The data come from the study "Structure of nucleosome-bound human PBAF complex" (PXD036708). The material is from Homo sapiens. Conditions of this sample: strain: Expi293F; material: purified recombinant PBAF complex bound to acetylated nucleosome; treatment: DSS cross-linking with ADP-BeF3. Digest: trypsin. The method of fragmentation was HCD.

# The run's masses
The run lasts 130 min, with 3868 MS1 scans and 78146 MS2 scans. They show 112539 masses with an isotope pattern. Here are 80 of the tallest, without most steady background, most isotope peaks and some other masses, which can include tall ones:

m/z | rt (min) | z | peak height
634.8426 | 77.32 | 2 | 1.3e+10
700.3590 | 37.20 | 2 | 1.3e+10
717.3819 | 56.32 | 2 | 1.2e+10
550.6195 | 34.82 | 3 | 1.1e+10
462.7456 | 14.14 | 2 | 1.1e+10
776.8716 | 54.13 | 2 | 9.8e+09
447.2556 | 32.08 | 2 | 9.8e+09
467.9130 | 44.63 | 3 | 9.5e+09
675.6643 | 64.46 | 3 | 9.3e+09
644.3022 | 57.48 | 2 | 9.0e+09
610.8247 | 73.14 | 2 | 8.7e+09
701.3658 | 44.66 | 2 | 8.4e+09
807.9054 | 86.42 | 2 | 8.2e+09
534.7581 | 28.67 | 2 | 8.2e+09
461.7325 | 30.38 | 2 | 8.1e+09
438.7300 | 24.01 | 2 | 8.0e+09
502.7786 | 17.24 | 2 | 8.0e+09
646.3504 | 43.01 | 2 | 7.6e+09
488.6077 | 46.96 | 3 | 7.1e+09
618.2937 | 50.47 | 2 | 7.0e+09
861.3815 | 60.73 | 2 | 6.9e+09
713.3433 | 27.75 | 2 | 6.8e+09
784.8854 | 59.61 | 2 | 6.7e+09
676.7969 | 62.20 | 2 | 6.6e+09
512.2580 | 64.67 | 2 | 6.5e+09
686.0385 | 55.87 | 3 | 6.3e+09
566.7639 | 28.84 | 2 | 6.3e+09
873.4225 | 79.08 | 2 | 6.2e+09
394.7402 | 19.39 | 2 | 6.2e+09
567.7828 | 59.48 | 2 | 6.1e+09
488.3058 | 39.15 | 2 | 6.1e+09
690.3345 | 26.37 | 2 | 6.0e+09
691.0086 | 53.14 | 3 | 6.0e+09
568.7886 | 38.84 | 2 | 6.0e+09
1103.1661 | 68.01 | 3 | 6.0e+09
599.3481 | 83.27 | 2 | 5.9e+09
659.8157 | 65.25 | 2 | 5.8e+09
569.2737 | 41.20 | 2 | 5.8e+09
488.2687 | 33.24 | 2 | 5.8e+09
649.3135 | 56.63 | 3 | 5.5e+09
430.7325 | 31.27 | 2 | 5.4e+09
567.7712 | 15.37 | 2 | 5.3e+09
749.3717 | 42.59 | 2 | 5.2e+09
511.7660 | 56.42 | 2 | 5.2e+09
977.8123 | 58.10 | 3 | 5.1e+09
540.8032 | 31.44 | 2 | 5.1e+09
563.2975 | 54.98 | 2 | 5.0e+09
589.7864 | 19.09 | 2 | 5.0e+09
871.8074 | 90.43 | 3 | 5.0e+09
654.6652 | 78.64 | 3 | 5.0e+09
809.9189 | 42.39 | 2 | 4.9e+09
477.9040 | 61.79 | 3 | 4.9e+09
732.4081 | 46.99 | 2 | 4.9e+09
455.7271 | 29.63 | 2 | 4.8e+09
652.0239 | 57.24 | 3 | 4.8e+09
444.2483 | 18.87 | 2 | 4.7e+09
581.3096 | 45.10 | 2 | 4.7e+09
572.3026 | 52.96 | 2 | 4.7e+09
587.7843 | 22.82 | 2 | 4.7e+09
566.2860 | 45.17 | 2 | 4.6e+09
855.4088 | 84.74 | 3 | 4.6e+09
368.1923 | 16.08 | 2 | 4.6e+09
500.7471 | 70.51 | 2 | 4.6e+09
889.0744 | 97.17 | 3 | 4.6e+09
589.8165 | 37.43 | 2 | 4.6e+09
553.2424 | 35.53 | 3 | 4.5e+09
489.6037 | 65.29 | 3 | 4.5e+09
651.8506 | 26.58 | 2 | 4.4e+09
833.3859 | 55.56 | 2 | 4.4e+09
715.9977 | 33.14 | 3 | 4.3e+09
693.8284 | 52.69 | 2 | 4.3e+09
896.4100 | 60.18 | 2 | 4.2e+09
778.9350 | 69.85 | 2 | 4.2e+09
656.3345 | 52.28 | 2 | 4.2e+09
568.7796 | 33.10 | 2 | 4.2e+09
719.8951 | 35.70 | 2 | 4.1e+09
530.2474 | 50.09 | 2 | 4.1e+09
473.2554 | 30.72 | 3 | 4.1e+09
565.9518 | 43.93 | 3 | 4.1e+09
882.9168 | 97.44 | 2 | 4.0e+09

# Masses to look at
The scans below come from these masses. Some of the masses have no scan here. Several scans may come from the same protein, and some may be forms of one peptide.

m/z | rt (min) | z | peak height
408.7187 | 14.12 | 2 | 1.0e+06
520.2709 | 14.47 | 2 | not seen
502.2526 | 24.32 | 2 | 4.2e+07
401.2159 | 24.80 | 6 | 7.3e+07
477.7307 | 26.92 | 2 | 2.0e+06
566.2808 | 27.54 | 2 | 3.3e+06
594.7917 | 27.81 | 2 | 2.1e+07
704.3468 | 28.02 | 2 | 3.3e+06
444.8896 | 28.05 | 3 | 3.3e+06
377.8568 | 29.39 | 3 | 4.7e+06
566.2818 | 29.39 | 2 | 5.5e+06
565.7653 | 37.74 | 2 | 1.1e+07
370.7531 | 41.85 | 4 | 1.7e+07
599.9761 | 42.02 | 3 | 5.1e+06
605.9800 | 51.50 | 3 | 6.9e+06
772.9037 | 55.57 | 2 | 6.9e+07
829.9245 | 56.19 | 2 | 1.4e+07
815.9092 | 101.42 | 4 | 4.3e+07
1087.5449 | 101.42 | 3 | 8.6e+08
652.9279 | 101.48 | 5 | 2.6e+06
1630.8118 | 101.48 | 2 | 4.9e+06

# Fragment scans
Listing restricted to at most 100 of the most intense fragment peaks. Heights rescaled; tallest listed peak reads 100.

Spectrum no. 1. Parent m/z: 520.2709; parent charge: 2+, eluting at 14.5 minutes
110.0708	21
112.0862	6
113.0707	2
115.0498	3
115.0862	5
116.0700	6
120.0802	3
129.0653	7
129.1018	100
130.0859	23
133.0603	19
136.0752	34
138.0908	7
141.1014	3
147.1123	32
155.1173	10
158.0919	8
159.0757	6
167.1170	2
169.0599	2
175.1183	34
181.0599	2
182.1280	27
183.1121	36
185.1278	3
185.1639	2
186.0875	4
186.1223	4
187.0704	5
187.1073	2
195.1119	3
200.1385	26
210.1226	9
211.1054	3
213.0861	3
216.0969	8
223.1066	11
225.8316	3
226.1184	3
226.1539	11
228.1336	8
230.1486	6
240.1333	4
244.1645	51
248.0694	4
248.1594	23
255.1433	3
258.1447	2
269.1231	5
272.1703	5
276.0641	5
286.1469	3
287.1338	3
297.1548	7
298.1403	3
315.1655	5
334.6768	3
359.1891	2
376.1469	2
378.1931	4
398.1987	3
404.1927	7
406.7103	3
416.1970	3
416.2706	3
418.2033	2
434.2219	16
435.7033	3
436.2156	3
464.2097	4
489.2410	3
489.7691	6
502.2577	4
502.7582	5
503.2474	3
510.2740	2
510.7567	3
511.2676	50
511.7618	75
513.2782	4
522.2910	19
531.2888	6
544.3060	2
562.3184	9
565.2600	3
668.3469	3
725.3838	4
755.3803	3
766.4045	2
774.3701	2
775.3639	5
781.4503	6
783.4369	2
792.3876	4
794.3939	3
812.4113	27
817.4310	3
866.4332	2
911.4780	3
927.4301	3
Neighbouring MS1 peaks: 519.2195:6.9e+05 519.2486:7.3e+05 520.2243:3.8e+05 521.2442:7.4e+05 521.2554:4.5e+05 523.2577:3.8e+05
Peak labels:
| m/z | ion |
|---|---|
| 129.1018 | y1-H2O |
| 130.0859 | y1-NH3 |
| 136.0752 | imm Y |
| 147.1123 | y1 |
| 159.0757 | internal GE-CO |
| 169.0599 | internal GE-H2O |
| 186.1223 | internal KG |
| 187.0704 | internal GE |
| 187.1073 | internal VS |
| 200.1385 | a2 |
| 210.1226 | b2-H2O |
| 211.1054 | b2-NH3 |
| 228.1336 | b2 |
| 230.1486 | y2-H2O |
| 248.1594 | y2 |
| 297.1548 | b3-H2O |
| 298.1403 | b3-NH3 |
| 315.1655 | b3 |
| 359.1891 | y3-H2O |
| 398.1987 | y7-NH3++ |
| 406.7103 | y7++ |
| 434.2219 | y4 |
| 436.2156 | internal SYKG |
| 511.2676 | precursor-H2O++ |
| 511.7618 | precursor-NH3++ |
| 544.3060 | y5-H2O |
| 562.3184 | y5 |
| 725.3838 | y6 |
| 774.3701 | b7-H2O |
| 775.3639 | b7-NH3 |
| 792.3876 | b7 |
| 812.4113 | y7 |
| 911.4780 | y8 |
Likeliest peptide: QVSYKGETK
Match probability: 99%
Runners-up: nothing close
From: Heat shock 70 kDa protein 1A (HSPA1A, P0DMV8)

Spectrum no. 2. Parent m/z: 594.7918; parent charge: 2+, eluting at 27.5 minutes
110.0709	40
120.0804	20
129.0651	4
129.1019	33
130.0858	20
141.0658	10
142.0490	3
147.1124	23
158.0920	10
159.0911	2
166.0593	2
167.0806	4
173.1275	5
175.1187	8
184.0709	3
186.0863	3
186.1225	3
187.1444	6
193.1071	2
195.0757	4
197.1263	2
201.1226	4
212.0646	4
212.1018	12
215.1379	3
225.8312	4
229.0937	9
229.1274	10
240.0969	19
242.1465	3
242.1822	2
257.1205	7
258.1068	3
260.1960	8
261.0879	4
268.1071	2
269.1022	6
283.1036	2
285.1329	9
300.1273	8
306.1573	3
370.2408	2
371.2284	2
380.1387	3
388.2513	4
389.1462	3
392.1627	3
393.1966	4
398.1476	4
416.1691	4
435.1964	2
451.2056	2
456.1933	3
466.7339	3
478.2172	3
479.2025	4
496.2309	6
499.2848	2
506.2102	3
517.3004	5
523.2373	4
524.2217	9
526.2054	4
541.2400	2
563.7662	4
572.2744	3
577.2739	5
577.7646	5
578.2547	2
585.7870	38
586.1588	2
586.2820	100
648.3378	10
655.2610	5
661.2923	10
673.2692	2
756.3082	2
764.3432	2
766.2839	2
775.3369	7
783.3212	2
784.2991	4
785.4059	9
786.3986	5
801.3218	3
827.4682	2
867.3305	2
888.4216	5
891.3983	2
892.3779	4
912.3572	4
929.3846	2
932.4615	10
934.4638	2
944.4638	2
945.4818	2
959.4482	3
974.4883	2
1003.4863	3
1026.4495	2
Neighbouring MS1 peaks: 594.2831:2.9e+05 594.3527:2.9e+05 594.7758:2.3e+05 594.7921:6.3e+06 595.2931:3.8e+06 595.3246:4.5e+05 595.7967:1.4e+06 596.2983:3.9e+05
Peak labels:
| m/z | ion |
|---|---|
| 110.0709 | imm H |
| 120.0804 | imm F |
| 129.1019 | y1-H2O |
| 130.0858 | y1-NH3 |
| 147.1124 | y1 |
| 158.0920 | a1 |
| 186.0863 | b1 |
| 229.1274 | a2 |
| 240.0969 | b2-NH3 |
| 242.1465 | internal QL |
| 257.1205 | b2 |
| 258.1068 | internal EQ |
| 260.1960 | y2 |
| 261.0879 | internal ME |
| 285.1329 | internal FH |
| 370.2408 | y3-H2O |
| 371.2284 | y3-NH3 |
| 380.1387 | internal HME-H2O |
| 388.2513 | y3 |
| 389.1462 | internal MEQ |
| 392.1627 | b6-H2O++ |
| 393.1966 | y6++ |
| 398.1476 | internal HME |
| 456.1933 | b7-H2O++ |
| 466.7339 | y7++ |
| 499.2848 | y4-H2O |
| 517.3004 | y4 |
| 523.2373 | b4-H2O |
| 524.2217 | b4-NH3 |
| 526.2054 | internal HMEQ |
| 541.2400 | b4 |
| 585.7870 | precursor-H2O++ |
| 586.2820 | precursor-NH3++ |
| 648.3378 | y5 |
| 655.2610 | b5-NH3 |
| 783.3212 | b6-H2O |
| 784.2991 | b6-NH3 |
| 785.4059 | y6 |
| 801.3218 | b6 |
| 912.3572 | b7-NH3 |
| 929.3846 | b7 |
| 932.4615 | y7 |
| 1003.4863 | y8 |
Likeliest peptide: [Carbamidomethyl]-QAFHMEQLK
Match probability: 80%
Runners-up: nothing close
From: SWI/SNF complex subunit SMARCC2 (SMARCC2, Q8TAQ2), if the peptide is right

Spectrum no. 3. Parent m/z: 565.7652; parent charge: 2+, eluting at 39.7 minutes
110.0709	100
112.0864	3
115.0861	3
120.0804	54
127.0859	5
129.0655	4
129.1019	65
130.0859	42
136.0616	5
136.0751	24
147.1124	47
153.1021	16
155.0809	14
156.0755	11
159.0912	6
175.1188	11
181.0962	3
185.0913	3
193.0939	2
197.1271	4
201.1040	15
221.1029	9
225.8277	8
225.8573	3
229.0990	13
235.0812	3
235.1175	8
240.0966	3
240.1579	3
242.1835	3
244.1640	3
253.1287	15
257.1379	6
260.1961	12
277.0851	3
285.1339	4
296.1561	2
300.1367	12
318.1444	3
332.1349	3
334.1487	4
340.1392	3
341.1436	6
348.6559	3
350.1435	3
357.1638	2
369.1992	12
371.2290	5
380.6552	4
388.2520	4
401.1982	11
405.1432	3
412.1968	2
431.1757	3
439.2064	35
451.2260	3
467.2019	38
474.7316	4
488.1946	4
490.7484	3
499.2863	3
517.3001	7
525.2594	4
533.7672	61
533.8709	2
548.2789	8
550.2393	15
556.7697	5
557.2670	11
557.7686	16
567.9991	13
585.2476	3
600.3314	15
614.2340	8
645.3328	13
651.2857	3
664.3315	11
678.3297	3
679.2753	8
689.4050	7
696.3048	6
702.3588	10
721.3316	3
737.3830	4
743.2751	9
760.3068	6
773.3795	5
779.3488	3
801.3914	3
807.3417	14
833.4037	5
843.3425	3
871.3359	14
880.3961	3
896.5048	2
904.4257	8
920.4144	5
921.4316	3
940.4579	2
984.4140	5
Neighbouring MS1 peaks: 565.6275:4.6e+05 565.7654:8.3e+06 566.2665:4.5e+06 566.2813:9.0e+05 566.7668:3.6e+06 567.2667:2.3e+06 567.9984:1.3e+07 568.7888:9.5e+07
Peak labels:
| m/z | ion |
|---|---|
| 110.0709 | imm H |
| 120.0804 | imm F |
| 129.1019 | y1-H2O |
| 130.0859 | y1-NH3 |
| 147.1124 | y1 |
| 155.0809 | a2 |
| 242.1835 | y2-H2O |
| 260.1961 | y2 |
| 369.1992 | y6-CH4SO++ |
| 371.2290 | y3-NH3 |
| 388.2520 | y3 |
| 401.1982 | y6++ |
| 405.1432 | internal M[Oxidation]EQ |
| 439.2064 | a4 |
| 467.2019 | b4 |
| 474.7316 | y7++ |
| 499.2863 | y4-H2O |
| 517.3001 | y4 |
| 533.7672 | precursor-CH4SO++ |
| 550.2393 | b5-CH4SO |
| 600.3314 | y5-CH4SO |
| 614.2340 | b5 |
| 664.3315 | y5 |
| 743.2751 | b6 |
| 801.3914 | y6 |
| 807.3417 | b7-CH4SO |
| 843.3425 | a7 |
| 871.3359 | b7 |
| 984.4140 | b8 |
Likeliest peptide: [Gln->pyro-Glu]-QAFHM[Oxidation]EQLK
Match probability: 99%
Runners-up: nothing close
From: SWI/SNF complex subunit SMARCC2 (SMARCC2, Q8TAQ2)

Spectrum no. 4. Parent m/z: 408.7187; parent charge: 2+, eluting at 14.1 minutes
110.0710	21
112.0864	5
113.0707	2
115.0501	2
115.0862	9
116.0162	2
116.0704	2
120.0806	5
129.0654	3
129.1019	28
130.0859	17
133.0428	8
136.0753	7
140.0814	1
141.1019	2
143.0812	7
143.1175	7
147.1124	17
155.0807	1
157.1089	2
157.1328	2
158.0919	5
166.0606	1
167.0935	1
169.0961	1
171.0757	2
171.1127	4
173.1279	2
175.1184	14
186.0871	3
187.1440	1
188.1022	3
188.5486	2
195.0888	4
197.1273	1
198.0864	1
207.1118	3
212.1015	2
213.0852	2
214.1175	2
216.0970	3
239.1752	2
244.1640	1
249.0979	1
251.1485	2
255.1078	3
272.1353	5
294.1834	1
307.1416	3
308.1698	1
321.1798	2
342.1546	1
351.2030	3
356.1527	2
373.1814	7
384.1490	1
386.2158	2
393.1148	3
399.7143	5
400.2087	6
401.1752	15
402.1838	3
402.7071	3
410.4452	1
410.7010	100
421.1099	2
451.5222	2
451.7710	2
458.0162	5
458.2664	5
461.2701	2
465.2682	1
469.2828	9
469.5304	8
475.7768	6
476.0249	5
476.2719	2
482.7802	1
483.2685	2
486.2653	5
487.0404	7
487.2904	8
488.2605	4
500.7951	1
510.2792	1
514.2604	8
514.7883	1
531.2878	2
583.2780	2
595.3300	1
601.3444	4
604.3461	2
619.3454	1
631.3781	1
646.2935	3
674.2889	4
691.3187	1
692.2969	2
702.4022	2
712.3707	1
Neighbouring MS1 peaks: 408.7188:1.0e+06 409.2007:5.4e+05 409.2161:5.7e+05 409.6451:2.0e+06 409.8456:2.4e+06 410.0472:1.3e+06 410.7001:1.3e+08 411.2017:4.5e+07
Peak labels:
| m/z | ion |
|---|---|
| 110.0710 | imm H |
| 120.0806 | imm F |
| 129.1019 | y1-H2O |
| 130.0859 | y1-NH3 |
| 147.1124 | y1 |
| 188.1022 | a2 |
| 198.0864 | b2-H2O |
| 216.0970 | b2 |
| 294.1834 | y2 |
| 351.2030 | y3 |
| 399.7143 | precursor-H2O++ |
| 400.2087 | precursor-NH3++ |
| 488.2605 | y4 |
| 601.3444 | y5 |
| 702.4022 | y6 |
Likeliest peptide: NTIHGFK
Match probability: 99%
Runners-up: nothing close
From: Heat shock 70 kDa protein 4L (HSPA4L, O95757)

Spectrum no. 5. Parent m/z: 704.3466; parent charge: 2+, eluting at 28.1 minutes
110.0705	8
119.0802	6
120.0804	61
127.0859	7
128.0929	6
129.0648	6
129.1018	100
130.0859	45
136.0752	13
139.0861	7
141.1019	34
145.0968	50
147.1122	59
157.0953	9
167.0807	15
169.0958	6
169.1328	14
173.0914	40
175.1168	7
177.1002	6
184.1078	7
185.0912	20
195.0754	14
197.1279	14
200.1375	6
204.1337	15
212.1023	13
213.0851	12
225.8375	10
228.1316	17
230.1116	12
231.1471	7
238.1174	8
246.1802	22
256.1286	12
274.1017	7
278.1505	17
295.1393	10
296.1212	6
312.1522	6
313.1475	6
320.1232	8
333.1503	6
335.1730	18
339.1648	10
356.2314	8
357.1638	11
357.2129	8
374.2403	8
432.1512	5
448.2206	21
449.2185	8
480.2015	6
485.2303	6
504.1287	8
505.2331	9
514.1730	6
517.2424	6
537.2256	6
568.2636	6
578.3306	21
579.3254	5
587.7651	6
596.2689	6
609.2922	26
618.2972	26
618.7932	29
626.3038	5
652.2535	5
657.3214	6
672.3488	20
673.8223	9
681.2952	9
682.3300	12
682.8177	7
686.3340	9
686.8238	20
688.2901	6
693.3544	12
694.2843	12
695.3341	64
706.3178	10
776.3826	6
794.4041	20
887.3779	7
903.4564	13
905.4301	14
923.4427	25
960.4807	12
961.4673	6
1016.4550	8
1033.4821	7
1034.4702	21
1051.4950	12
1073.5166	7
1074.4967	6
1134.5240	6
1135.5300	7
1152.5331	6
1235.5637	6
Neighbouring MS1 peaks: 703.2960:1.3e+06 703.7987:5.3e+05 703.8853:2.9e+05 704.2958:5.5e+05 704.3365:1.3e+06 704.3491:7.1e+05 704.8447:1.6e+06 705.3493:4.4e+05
Peak labels:
| m/z | ion |
|---|---|
| 120.0804 | imm F |
| 129.1018 | y1-H2O |
| 130.0859 | y1-NH3 |
| 147.1122 | y1 |
| 312.1522 | internal DPV |
| 320.1232 | internal FGD |
| 335.1730 | y2 |
| 448.2206 | b4 |
| 537.2256 | y4 |
| 695.3341 | precursor-H2O++ |
| 960.4807 | y8 |
| 1073.5166 | b10 |
Likeliest peptide: KFGDPVVQSDM[Carbamidomethyl]K
Match probability: 35%
Runners-up: nothing close
From: Heat shock 70 kDa protein 1A (HSPA1A, P0DMV8), if the peptide is right

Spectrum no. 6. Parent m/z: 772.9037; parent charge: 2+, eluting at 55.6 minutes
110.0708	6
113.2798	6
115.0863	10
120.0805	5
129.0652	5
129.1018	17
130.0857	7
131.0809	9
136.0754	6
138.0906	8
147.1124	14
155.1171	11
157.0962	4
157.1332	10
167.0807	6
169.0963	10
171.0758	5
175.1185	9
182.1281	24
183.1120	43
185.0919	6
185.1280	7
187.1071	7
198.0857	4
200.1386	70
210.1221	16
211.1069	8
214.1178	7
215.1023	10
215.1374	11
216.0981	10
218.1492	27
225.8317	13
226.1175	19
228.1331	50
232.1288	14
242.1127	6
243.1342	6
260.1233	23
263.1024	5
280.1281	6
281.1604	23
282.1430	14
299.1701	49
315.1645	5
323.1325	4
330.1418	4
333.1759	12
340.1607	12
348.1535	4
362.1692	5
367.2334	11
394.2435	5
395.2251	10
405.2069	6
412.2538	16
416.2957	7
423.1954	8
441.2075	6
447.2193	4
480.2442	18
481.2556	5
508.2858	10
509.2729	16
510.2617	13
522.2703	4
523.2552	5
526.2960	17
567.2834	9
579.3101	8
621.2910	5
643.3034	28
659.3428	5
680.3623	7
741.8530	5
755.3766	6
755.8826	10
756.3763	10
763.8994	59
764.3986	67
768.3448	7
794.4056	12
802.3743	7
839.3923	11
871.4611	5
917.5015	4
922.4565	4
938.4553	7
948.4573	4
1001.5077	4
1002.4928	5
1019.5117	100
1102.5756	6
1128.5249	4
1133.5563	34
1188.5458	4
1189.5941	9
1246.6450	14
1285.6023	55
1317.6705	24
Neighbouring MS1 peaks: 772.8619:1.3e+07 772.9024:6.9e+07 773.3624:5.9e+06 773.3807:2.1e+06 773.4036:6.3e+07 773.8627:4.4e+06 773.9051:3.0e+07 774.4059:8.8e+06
Peak labels:
| m/z | ion |
|---|---|
| 120.0805 | imm F |
| 129.1018 | y1-H2O |
| 130.0857 | y1-NH3 |
| 147.1124 | y1 |
| 157.1332 | internal AL-CO |
| 185.1280 | internal AL |
| 198.0857 | internal NT-H2O |
| 200.1386 | a2 |
| 210.1221 | b2-H2O |
| 211.1069 | b2-NH3 |
| 216.0981 | internal NT |
| 218.1492 | y2 |
| 226.1175 | internal PQ |
| 228.1331 | b2 |
| 263.1024 | internal FD |
| 281.1604 | b3-H2O |
| 282.1430 | b3-NH3 |
| 299.1701 | b3 |
| 315.1645 | y3-H2O |
| 333.1759 | y3 |
| 340.1607 | internal NPQ |
| 362.1692 | internal VFD |
| 394.2435 | b4-H2O |
| 395.2251 | b4-NH3 |
| 412.2538 | b4 |
| 441.2075 | internal PQNT |
| 480.2442 | y4 |
| 508.2858 | b5-H2O |
| 509.2729 | b5-NH3 |
| 510.2617 | y9++ |
| 526.2960 | b5 |
| 567.2834 | y10++ |
| 579.3101 | y5 |
| 659.3428 | y12++ |
| 680.3623 | y6 |
| 763.8994 | precursor-H2O++ |
| 764.3986 | precursor-NH3++ |
| 794.4056 | y7 |
| 922.4565 | y8 |
| 1001.5077 | y9-H2O |
| 1002.4928 | y9-NH3 |
| 1019.5117 | y9 |
| 1133.5563 | y10 |
| 1246.6450 | y11 |
| 1317.6705 | y12 |
Likeliest peptide: QVALNPQNTVFDAK
Match probability: 99%
Runners-up: nothing close
From: Heat shock 70 kDa protein 1A (HSPA1A, P0DMV8)

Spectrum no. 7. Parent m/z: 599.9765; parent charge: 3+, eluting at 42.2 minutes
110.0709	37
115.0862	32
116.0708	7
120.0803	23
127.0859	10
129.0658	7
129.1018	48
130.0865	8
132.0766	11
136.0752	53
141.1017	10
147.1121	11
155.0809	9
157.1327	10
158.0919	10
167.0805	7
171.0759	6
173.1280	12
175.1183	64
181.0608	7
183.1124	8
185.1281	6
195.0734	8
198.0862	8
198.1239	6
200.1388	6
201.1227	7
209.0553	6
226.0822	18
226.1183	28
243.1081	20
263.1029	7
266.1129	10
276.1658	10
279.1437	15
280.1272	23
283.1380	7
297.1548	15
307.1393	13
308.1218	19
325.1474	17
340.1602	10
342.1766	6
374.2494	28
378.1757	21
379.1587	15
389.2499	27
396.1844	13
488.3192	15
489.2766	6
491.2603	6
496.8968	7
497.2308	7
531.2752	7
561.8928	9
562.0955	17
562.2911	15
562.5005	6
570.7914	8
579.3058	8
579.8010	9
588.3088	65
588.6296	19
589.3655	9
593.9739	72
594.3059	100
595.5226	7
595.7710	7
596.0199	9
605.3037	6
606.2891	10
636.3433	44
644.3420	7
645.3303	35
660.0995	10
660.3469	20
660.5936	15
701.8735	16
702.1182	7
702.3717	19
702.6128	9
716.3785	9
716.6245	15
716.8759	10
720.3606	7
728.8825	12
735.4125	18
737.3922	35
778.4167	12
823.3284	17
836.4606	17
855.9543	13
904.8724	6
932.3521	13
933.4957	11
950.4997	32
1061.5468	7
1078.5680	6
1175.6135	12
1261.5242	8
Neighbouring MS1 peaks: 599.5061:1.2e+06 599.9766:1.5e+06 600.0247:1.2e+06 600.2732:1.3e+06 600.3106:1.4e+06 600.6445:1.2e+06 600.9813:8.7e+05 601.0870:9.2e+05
Peak labels: no ion series assigned
Likeliest peptide: unidentified

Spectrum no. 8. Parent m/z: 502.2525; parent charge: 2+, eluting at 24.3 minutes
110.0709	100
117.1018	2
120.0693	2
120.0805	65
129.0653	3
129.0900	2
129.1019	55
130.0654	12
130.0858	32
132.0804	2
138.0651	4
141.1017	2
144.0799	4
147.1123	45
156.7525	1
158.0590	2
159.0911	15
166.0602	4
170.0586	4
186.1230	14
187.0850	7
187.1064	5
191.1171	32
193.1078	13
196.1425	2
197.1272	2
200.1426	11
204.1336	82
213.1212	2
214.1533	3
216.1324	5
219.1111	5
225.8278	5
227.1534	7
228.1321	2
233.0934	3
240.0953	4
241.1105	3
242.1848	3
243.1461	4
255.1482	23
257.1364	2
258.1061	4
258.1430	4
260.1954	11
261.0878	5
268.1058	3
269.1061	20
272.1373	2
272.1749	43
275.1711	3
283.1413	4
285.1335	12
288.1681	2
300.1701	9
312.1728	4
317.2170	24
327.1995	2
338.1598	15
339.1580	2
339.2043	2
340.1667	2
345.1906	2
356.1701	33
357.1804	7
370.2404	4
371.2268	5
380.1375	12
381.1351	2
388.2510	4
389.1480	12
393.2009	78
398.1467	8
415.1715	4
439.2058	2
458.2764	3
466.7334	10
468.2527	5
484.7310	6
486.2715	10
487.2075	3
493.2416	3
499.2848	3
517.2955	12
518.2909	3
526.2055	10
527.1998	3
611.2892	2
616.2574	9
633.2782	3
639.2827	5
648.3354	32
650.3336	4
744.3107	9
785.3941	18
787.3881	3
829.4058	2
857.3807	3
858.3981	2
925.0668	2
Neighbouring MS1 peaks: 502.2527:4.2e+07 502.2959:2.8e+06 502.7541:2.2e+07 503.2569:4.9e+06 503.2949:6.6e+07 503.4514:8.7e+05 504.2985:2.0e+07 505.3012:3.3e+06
Against scan 3, the neutral mass is about 127.03 Da lighter. The peaks in common include scan 3's y1, y2, y3 and y4. Moved by the same mass: scan 3's b5 to 487.2075 (b4 here), b6 to 616.2574 (b5 here), b7 to 744.3107 (b6 here).
Peak labels:
| m/z | ion |
|---|---|
| 110.0709 | imm H |
| 120.0805 | imm F |
| 129.1019 | y1-H2O |
| 130.0858 | y1-NH3 |
| 147.1123 | y1 |
| 191.1171 | a2 |
| 219.1111 | b2 |
| 233.0934 | internal ME-CO |
| 240.0953 | internal EQ-H2O |
| 241.1105 | internal HM-CO |
| 242.1848 | y2-H2O |
| 257.1364 | internal FH-CO |
| 258.1061 | internal EQ |
| 260.1954 | y2 |
| 261.0878 | internal ME |
| 269.1061 | internal HM |
| 285.1335 | internal FH |
| 338.1598 | b3-H2O |
| 356.1701 | b3 |
| 370.2404 | y3-H2O |
| 371.2268 | y3-NH3 |
| 380.1375 | internal HME-H2O |
| 388.2510 | y3 |
| 389.1480 | internal MEQ |
| 393.2009 | y6++ |
| 398.1467 | internal HME |
| 466.7334 | y7++ |
| 487.2075 | b4 |
| 499.2848 | y4-H2O |
| 517.2955 | y4 |
| 526.2055 | internal HMEQ |
| 616.2574 | b5 |
| 648.3354 | y5 |
| 744.3107 | b6 |
| 785.3941 | y6 |
Likeliest peptide: AFHMEQLK
Match probability: 99%
Runners-up: nothing close
From: SWI/SNF complex subunit SMARCC2 (SMARCC2, Q8TAQ2)

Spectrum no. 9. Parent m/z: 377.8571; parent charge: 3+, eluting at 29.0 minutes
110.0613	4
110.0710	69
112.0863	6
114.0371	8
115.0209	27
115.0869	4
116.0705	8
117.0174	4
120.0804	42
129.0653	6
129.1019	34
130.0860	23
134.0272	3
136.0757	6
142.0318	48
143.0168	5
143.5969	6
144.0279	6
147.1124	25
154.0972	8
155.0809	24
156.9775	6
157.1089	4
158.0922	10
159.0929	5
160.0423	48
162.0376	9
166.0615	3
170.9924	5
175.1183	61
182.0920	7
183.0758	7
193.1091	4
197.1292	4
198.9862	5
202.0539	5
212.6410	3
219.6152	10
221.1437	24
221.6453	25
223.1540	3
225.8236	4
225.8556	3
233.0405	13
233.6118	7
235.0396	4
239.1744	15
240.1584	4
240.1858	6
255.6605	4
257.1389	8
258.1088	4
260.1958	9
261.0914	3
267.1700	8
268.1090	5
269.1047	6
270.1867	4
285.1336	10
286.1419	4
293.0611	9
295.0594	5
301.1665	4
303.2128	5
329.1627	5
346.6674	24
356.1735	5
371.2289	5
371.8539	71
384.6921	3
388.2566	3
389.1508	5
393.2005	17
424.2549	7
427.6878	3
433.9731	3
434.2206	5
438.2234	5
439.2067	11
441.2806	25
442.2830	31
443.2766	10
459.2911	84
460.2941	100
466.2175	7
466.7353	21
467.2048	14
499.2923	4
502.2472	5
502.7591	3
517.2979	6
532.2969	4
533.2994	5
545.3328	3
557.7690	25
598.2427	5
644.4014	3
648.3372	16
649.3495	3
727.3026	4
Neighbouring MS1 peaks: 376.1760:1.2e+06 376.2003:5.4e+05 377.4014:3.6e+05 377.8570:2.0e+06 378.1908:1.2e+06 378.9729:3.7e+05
Relative to scan 8, the neutral mass is about 128.06 Da heavier. The peaks in common include that scan's y1, y2, y3, y4, y5, y6++ and y7++.
Peak labels:
| m/z | ion |
|---|---|
| 110.0710 | imm H |
| 120.0804 | imm F |
| 129.1019 | y1-H2O |
| 130.0860 | y1-NH3 |
| 147.1124 | y1 |
| 182.0920 | b2-H2O |
| 183.0758 | b2-NH3 |
| 233.6118 | b4-H2O++ |
| 260.1958 | y2 |
| 329.1627 | b3-H2O |
| 356.1735 | internal AFH |
| 371.2289 | y3-NH3 |
| 371.8539 | precursor-H2O+++ |
| 384.6921 | y6-NH3++ |
| 388.2566 | y3 |
| 389.1508 | internal MEQ |
| 393.2005 | y6++ |
| 427.6878 | b7-H2O++ |
| 466.2175 | b4-H2O |
| 466.7353 | y7++ |
| 467.2048 | b4-NH3 |
| 517.2979 | y4 |
| 598.2427 | b5-NH3 |
| 648.3372 | y5 |
Likeliest peptide: QAFHMEQLK
Match probability: 99%
Runners-up: nothing close
From: SWI/SNF complex subunit SMARCC2 (SMARCC2, Q8TAQ2)

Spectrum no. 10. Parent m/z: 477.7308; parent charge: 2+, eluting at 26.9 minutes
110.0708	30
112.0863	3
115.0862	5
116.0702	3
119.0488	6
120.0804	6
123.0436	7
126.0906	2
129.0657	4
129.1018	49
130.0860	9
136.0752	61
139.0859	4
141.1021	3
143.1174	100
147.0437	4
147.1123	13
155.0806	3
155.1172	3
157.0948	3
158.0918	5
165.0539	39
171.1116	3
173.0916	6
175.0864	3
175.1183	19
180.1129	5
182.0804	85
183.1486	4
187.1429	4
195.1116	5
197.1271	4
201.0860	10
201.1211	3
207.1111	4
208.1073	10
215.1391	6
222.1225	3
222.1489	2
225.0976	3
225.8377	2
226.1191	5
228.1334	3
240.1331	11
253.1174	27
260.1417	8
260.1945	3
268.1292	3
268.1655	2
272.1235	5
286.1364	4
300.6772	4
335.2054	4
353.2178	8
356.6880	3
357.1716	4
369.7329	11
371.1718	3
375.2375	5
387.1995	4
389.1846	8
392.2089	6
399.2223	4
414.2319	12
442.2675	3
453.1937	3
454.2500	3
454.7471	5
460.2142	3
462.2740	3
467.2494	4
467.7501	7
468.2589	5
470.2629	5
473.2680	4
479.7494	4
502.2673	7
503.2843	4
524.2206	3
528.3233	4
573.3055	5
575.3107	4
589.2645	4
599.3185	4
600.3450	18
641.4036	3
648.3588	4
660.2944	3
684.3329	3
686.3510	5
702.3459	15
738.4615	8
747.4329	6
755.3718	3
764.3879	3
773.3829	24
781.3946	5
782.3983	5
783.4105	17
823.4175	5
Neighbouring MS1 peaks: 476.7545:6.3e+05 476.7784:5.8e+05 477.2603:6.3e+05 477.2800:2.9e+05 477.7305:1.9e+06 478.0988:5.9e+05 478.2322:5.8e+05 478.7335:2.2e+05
Peak labels:
| m/z | ion |
|---|---|
| 136.0752 | imm Y |
| 182.0804 | y1 |
| 253.1174 | y2 |
| 260.1417 | b2 |
| 272.1235 | internal AEA |
| 371.1718 | b3-H2O |
| 387.1995 | b7++ |
| 389.1846 | b3 |
| 442.2675 | internal KEIA |
| 453.1937 | y4 |
| 502.2673 | b4 |
| 573.3055 | b5 |
| 684.3329 | b6-H2O |
| 702.3459 | b6 |
| 755.3718 | b7-H2O |
| 773.3829 | b7 |
| 823.4175 | y7 |
Likeliest peptide: MKEIAEAY
Match probability: 99%
Runners-up: nothing close
From: Heat shock 70 kDa protein 1A (HSPA1A, P0DMV8) (or a close relative)

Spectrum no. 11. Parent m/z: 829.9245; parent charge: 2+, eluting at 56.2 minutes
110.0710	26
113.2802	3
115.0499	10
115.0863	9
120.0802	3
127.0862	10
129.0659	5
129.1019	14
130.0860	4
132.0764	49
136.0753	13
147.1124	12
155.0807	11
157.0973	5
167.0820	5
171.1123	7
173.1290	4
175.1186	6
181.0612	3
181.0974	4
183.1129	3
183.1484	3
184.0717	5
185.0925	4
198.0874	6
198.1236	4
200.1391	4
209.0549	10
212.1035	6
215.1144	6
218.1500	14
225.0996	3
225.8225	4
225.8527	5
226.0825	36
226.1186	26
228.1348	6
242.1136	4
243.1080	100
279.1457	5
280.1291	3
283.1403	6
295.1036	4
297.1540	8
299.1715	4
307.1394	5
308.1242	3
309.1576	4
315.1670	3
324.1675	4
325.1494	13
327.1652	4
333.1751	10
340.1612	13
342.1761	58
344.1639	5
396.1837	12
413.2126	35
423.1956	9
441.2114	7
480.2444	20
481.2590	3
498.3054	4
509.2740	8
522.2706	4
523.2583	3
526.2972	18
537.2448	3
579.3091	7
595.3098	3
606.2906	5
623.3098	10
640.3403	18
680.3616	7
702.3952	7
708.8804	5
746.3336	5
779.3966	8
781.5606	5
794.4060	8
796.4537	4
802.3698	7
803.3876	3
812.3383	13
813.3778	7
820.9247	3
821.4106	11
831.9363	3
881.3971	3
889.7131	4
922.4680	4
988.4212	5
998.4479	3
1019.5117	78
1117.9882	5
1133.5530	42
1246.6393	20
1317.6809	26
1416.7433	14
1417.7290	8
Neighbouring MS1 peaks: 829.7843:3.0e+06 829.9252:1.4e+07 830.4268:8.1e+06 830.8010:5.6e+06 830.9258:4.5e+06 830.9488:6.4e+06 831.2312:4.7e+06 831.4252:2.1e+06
Relative to scan 6, the neutral mass is about 114.04 Da heavier. The peaks in common include that scan's y5, y6, y7, y8, y9, y10, y11 and y12. Moved by the same mass: scan 6's b2 to 342.1761 (b3 here), b3 to 413.2126 (b4 here), b4 to 526.2972 (b5 here), b5 to 640.3403 (b6 here).
Peak labels:
| m/z | ion |
|---|---|
| 120.0802 | imm F |
| 129.1019 | y1-H2O |
| 130.0860 | y1-NH3 |
| 147.1124 | y1 |
| 171.1123 | internal VA |
| 198.1236 | internal PQ-CO |
| 200.1391 | y2-H2O |
| 212.1035 | internal NP |
| 215.1144 | a2 |
| 218.1500 | y2 |
| 225.0996 | b2-H2O |
| 226.0825 | b2-NH3 |
| 226.1186 | internal PQ |
| 228.1348 | internal QV |
| 243.1080 | b2 |
| 299.1715 | internal QVA |
| 315.1670 | y3-H2O |
| 324.1675 | b3-H2O |
| 325.1494 | b3-NH3 |
| 333.1751 | y3 |
| 340.1612 | internal NPQ |
| 342.1761 | b3 |
| 396.1837 | b4-NH3 |
| 413.2126 | b4 |
| 441.2114 | internal PQNT |
| 480.2444 | y4 |
| 498.3054 | a5 |
| 509.2740 | b5-NH3 |
| 526.2972 | b5 |
| 579.3091 | y5 |
| 623.3098 | b6-NH3 |
| 640.3403 | b6 |
| 680.3616 | y6 |
| 708.8804 | y13++ |
| 794.4060 | y7 |
| 820.9247 | precursor-H2O++ |
| 821.4106 | precursor-NH3++ |
| 922.4680 | y8 |
| 1019.5117 | y9 |
| 1133.5530 | y10 |
| 1246.6393 | y11 |
| 1317.6809 | y12 |
| 1416.7433 | y13 |
Likeliest peptide: NQVALNPQNTVFDAK
Match probability: 99%
Runners-up: nothing close
From: Heat shock 70 kDa protein 1A (HSPA1A, P0DMV8)

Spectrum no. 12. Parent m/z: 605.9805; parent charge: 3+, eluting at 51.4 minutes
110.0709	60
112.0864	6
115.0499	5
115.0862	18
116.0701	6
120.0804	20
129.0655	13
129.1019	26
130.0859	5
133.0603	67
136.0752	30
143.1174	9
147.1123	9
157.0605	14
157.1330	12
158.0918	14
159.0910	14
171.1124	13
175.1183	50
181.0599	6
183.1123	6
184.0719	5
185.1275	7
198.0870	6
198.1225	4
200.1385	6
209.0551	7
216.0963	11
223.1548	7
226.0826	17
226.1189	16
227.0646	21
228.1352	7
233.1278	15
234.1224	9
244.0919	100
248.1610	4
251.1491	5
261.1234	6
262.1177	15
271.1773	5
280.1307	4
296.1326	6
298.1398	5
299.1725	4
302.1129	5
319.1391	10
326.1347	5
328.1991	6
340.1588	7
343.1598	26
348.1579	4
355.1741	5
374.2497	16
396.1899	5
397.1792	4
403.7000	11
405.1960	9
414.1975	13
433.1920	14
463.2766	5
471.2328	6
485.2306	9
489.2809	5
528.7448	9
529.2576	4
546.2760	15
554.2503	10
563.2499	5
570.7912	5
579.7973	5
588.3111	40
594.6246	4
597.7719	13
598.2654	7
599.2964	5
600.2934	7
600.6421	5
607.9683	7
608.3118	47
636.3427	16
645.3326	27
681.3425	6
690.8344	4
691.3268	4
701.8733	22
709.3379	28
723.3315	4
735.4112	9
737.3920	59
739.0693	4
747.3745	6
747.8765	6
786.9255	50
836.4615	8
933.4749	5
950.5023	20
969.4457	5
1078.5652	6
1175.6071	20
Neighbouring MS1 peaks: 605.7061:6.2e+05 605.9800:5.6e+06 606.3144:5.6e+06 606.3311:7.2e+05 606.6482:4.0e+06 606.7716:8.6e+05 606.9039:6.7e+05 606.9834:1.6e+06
Peak labels:
| m/z | ion |
|---|---|
| 112.0864 | imm R-NH3 |
| 120.0804 | imm F |
| 143.1174 | internal VA-CO |
| 157.1330 | internal AL-CO |
| 158.0918 | y1-NH3 |
| 171.1124 | internal VA |
| 175.1183 | y1 |
| 185.1275 | internal AL |
| 198.1225 | internal PQ-CO |
| 200.1385 | internal AK |
| 216.0963 | a2 |
| 226.0826 | b2-H2O |
| 226.1189 | internal PQ |
| 227.0646 | b2-NH3 |
| 228.1352 | internal QV |
| 244.0919 | b2 |
| 299.1725 | internal QVA |
| 326.1347 | b3-NH3 |
| 340.1588 | internal NPQ |
| 343.1598 | b3 |
| 374.2497 | y3 |
| 396.1899 | b4-H2O |
| 414.1975 | b4 |
| 489.2809 | y4 |
| 579.7973 | y10-NH3++ |
| 588.3111 | y10++ |
| 636.3427 | y5 |
| 645.3326 | y11++ |
| 701.8733 | y12++ |
| 735.4112 | y6 |
| 737.3920 | y13++ |
| 786.9255 | y14++ |
| 836.4615 | y7 |
| 933.4749 | y8-NH3 |
| 950.5023 | y8 |
| 1078.5652 | y9 |
| 1175.6071 | y10 |
Likeliest peptide: N[Deamidated]QVALNPQNTVFDAKR
Match probability: 90%
Runners-up: NQ[Deamidated]VALNPQNTVFDAKR (10%)
The site of the modification is ambiguous.
From: Heat shock 70 kDa protein 1A (HSPA1A, P0DMV8)

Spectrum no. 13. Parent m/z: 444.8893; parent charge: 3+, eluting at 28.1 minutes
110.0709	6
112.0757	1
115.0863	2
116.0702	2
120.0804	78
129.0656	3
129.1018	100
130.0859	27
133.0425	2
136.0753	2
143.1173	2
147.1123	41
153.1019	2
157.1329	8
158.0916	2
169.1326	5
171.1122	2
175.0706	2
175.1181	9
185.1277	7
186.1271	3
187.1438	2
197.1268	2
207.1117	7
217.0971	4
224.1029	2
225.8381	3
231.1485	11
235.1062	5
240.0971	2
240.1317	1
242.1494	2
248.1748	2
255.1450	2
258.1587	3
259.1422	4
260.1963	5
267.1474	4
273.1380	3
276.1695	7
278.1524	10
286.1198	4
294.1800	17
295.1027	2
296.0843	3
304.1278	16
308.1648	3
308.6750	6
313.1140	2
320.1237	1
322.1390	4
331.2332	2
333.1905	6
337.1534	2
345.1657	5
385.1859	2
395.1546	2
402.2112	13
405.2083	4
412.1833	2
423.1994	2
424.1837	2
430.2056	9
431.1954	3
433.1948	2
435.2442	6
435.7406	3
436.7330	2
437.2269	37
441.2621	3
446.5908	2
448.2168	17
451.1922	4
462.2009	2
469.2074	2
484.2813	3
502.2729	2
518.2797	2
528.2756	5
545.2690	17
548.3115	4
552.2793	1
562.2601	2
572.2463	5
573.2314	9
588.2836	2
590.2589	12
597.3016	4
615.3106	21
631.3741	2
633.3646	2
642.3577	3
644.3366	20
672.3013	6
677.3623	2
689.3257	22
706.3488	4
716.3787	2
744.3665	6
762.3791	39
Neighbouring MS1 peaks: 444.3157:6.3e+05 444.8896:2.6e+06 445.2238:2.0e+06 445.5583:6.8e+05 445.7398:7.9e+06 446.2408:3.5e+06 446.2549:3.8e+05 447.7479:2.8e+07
Peak labels:
| m/z | ion |
|---|---|
| 120.0804 | imm F |
| 129.1018 | y1-H2O |
| 130.0859 | y1-NH3 |
| 147.1123 | y1 |
| 158.0916 | b3-H2O++ |
| 169.1326 | internal PV-CO |
| 197.1268 | internal PV |
| 248.1748 | a2 |
| 258.1587 | b2-H2O |
| 259.1422 | b2-NH3 |
| 273.1380 | b5++ |
| 276.1695 | b2 |
| 278.1524 | y2 |
| 295.1027 | internal QSD[Dehydrated]-H2O |
| 313.1140 | internal QSD[Dehydrated] |
| 320.1237 | internal FGD |
| 333.1905 | b3 |
| 345.1657 | y6++ |
| 412.1833 | internal VQSD[Dehydrated] |
| 430.2056 | b4-H2O |
| 431.1954 | b4-NH3 |
| 448.2168 | b4 |
| 462.2009 | y4 |
| 545.2690 | b5 |
| 572.2463 | y5-H2O |
| 573.2314 | y5-NH3 |
| 590.2589 | y5 |
| 644.3366 | b6 |
| 672.3013 | y6-NH3 |
| 689.3257 | y6 |
Likeliest peptide: KFGDPVVQSD[Dehydrated]MK
Match probability: 50%
Runners-up: KFGDPVVQS[Dehydrated]DMK (35%)
The site of the modification is ambiguous.
From: Heat shock 70 kDa protein 1A (HSPA1A, P0DMV8)

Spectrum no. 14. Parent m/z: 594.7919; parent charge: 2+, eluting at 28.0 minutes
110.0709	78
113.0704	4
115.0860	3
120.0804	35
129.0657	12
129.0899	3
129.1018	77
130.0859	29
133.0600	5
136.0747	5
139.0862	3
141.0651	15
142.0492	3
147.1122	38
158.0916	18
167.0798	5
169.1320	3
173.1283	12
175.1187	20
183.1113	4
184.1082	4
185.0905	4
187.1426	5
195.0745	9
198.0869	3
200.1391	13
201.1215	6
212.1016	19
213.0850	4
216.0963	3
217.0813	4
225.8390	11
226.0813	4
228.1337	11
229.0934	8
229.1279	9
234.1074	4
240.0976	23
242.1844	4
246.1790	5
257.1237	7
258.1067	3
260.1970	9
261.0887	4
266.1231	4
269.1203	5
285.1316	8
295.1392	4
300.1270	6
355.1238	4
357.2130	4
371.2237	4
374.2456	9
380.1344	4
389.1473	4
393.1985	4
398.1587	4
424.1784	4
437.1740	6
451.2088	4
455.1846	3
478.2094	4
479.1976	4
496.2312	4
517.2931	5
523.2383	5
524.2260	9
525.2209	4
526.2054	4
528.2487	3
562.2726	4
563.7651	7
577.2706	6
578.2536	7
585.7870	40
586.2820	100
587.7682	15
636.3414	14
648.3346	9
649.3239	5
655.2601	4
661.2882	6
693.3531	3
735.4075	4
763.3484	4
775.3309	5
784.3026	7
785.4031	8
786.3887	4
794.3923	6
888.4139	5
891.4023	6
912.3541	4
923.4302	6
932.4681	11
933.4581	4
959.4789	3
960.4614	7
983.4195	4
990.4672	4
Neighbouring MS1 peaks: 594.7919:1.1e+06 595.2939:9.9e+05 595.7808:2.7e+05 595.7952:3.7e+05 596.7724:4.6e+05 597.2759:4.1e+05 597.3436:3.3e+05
Peak labels: no ion series assigned
Likeliest peptide: no confident match

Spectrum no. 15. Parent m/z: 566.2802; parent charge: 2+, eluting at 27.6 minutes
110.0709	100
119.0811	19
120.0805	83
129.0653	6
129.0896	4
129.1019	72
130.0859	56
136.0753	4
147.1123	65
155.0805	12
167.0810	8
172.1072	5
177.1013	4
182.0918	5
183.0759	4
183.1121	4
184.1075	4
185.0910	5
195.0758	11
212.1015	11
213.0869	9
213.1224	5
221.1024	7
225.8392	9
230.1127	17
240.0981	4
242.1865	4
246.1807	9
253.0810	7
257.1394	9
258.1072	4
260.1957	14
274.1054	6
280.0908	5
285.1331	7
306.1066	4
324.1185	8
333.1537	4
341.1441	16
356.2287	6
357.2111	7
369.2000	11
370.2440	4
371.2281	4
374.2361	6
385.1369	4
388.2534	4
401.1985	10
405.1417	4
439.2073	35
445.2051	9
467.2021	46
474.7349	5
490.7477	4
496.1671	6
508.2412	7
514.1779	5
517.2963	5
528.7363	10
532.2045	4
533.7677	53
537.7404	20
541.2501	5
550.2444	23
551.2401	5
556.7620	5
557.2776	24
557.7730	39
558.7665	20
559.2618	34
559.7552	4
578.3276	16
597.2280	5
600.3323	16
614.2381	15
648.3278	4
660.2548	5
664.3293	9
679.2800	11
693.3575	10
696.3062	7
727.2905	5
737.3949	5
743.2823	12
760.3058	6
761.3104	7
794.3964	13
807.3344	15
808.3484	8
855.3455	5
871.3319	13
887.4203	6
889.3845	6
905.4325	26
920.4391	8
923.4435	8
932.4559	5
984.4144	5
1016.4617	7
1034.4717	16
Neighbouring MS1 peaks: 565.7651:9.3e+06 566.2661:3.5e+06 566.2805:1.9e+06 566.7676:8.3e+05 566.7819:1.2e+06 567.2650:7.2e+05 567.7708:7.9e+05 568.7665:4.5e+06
The same neutral mass as scan 9, at another charge. Recurring here: that scan's y1, y2, y3 and y4.
Peak labels:
| m/z | ion |
|---|---|
| 110.0709 | imm H |
| 120.0805 | imm F |
| 129.1019 | y1-H2O |
| 130.0859 | y1-NH3 |
| 147.1123 | y1 |
| 172.1072 | a2 |
| 182.0918 | b2-H2O |
| 183.0759 | b2-NH3 |
| 242.1865 | y2-H2O |
| 260.1957 | y2 |
| 370.2440 | y3-H2O |
| 371.2281 | y3-NH3 |
| 388.2534 | y3 |
| 467.2021 | b4-NH3 |
| 517.2963 | y4 |
| 557.2776 | precursor-H2O++ |
| 557.7730 | precursor-NH3++ |
| 727.2905 | b6-NH3 |
| 855.3455 | b7-NH3 |
| 932.4559 | y7 |
Likeliest peptide: QAFHMEQLK
Match probability: 99%
Runners-up: nothing close
From: SWI/SNF complex subunit SMARCC2 (SMARCC2, Q8TAQ2)

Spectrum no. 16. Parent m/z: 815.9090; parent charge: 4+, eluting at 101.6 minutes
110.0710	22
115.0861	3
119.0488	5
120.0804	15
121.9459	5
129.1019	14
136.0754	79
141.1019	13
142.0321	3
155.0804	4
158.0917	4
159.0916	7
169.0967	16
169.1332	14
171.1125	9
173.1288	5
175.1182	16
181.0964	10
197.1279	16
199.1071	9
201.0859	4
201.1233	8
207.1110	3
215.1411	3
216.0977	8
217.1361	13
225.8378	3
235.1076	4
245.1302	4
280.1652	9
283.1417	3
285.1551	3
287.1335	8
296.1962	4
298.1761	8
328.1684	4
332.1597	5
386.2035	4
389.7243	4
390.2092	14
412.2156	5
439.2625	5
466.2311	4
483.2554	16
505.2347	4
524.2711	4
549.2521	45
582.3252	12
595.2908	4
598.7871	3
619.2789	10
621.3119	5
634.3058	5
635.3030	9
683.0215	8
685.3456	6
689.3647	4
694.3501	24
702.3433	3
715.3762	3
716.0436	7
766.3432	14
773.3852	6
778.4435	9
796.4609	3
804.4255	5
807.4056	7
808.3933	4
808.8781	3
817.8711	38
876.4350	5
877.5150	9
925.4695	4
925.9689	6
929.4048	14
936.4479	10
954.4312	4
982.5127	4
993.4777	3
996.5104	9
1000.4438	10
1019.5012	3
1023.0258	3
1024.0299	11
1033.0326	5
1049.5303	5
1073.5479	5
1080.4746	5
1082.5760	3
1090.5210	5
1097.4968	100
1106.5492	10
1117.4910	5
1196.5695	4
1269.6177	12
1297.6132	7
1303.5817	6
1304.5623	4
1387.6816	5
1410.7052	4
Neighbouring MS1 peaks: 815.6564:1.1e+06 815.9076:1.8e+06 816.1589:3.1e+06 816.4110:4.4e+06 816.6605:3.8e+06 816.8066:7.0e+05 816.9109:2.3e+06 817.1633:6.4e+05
Peak labels:
| m/z | ion |
|---|---|
| 120.0804 | imm F |
| 136.0754 | imm Y |
| 141.1019 | internal PA-CO |
| 158.0917 | y1-NH3 |
| 169.0967 | internal PA |
| 169.1332 | internal PV-CO |
| 171.1125 | internal LG |
| 173.1288 | internal VT-CO |
| 175.1182 | y1 |
| 197.1279 | internal PV |
| 201.0859 | internal AE |
| 201.1233 | internal VT |
| 207.1110 | internal AY-CO |
| 216.0977 | internal TN |
| 235.1076 | internal AY |
| 280.1652 | internal PVT-H2O |
| 285.1551 | internal NAV |
| 287.1335 | internal TNA |
| 298.1761 | internal PVT |
| 332.1597 | internal PAY |
| 386.2035 | internal VTNA |
| 390.2092 | y3 |
| 412.2156 | internal PVTN |
| 483.2554 | internal PVTNA |
| 505.2347 | y4 |
| 549.2521 | y9++ |
| 582.3252 | internal PVTNAV |
| 598.7871 | y10++ |
| 619.2789 | y5 |
| 702.3433 | b6 |
| 766.3432 | y6 |
| 773.3852 | b7 |
| 876.4350 | b16++ |
| 925.9689 | b17++ |
| 929.4048 | y7 |
| 936.4479 | b8 |
| 982.5127 | b18++ |
| 996.5104 | y18++ |
| 1000.4438 | y8 |
| 1024.0299 | b19-H2O++ |
| 1033.0326 | b19++ |
| 1049.5303 | b9 |
| 1080.4746 | y9-NH3 |
| 1082.5760 | b20++ |
| 1097.4968 | y9 |
| 1106.5492 | b10 |
| 1196.5695 | y10 |
| 1269.6177 | b11 |
| 1297.6132 | y11 |
| 1410.7052 | y12 |
Likeliest peptide: MKEIAEAYLGYPVTNAVITVPAYFNDSQR
Match probability: 99%
Runners-up: nothing close
From: Heat shock 70 kDa protein 1A (HSPA1A, P0DMV8)

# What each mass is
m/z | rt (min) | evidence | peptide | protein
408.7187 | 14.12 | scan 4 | NTIHGFK | HSPA4L
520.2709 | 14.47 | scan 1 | QVSYKGETK | HSPA1A
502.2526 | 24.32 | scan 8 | AFHMEQLK | SMARCC2
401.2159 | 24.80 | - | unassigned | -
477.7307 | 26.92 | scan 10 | MKEIAEAY | HSPA1A (or a close relative)
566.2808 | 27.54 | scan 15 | QAFHMEQLK | SMARCC2
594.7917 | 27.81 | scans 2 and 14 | [Carbamidomethyl]-QAFHMEQLK (uncertain) | SMARCC2, if the peptide is right
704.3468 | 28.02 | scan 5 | KFGDPVVQSDM[Carbamidomethyl]K (only a guess) | HSPA1A, if the peptide is right
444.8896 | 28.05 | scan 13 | KFGDPVVQSD[Dehydrated]MK (site uncertain) | HSPA1A
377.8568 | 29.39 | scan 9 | QAFHMEQLK | SMARCC2
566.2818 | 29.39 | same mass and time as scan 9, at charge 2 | QAFHMEQLK | SMARCC2
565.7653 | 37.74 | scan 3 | [Gln->pyro-Glu]-QAFHM[Oxidation]EQLK | SMARCC2
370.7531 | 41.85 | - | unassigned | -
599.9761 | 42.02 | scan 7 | unassigned | -
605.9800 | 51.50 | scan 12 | N[Deamidated]QVALNPQNTVFDAKR (site uncertain) | HSPA1A
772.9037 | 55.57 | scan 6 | QVALNPQNTVFDAK | HSPA1A
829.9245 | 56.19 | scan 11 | NQVALNPQNTVFDAK | HSPA1A
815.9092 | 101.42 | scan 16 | MKEIAEAYLGYPVTNAVITVPAYFNDSQR | HSPA1A
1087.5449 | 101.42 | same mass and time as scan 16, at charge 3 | MKEIAEAYLGYPVTNAVITVPAYFNDSQR | HSPA1A
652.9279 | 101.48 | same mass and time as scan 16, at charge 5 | MKEIAEAYLGYPVTNAVITVPAYFNDSQR | HSPA1A
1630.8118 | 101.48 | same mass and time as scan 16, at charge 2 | MKEIAEAYLGYPVTNAVITVPAYFNDSQR | HSPA1A

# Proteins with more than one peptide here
- Scans 1, 6, 10, 11, 12, 13 and 16: 7 peptides of Heat shock 70 kDa protein 1A (HSPA1A, P0DMV8). These scans cover residues 57-72, 77-88, 104-112 and 127-155 of its 641 residues. 1 of the peptides could also come from a close relative. Scan 5 may belong here too.
- Scans 3, 8, 9 and 15: 2 peptides of SWI/SNF complex subunit SMARCC2 (SMARCC2, Q8TAQ2). These scans cover residues 932-940 of its 1214 residues. Scan 2 may belong here too.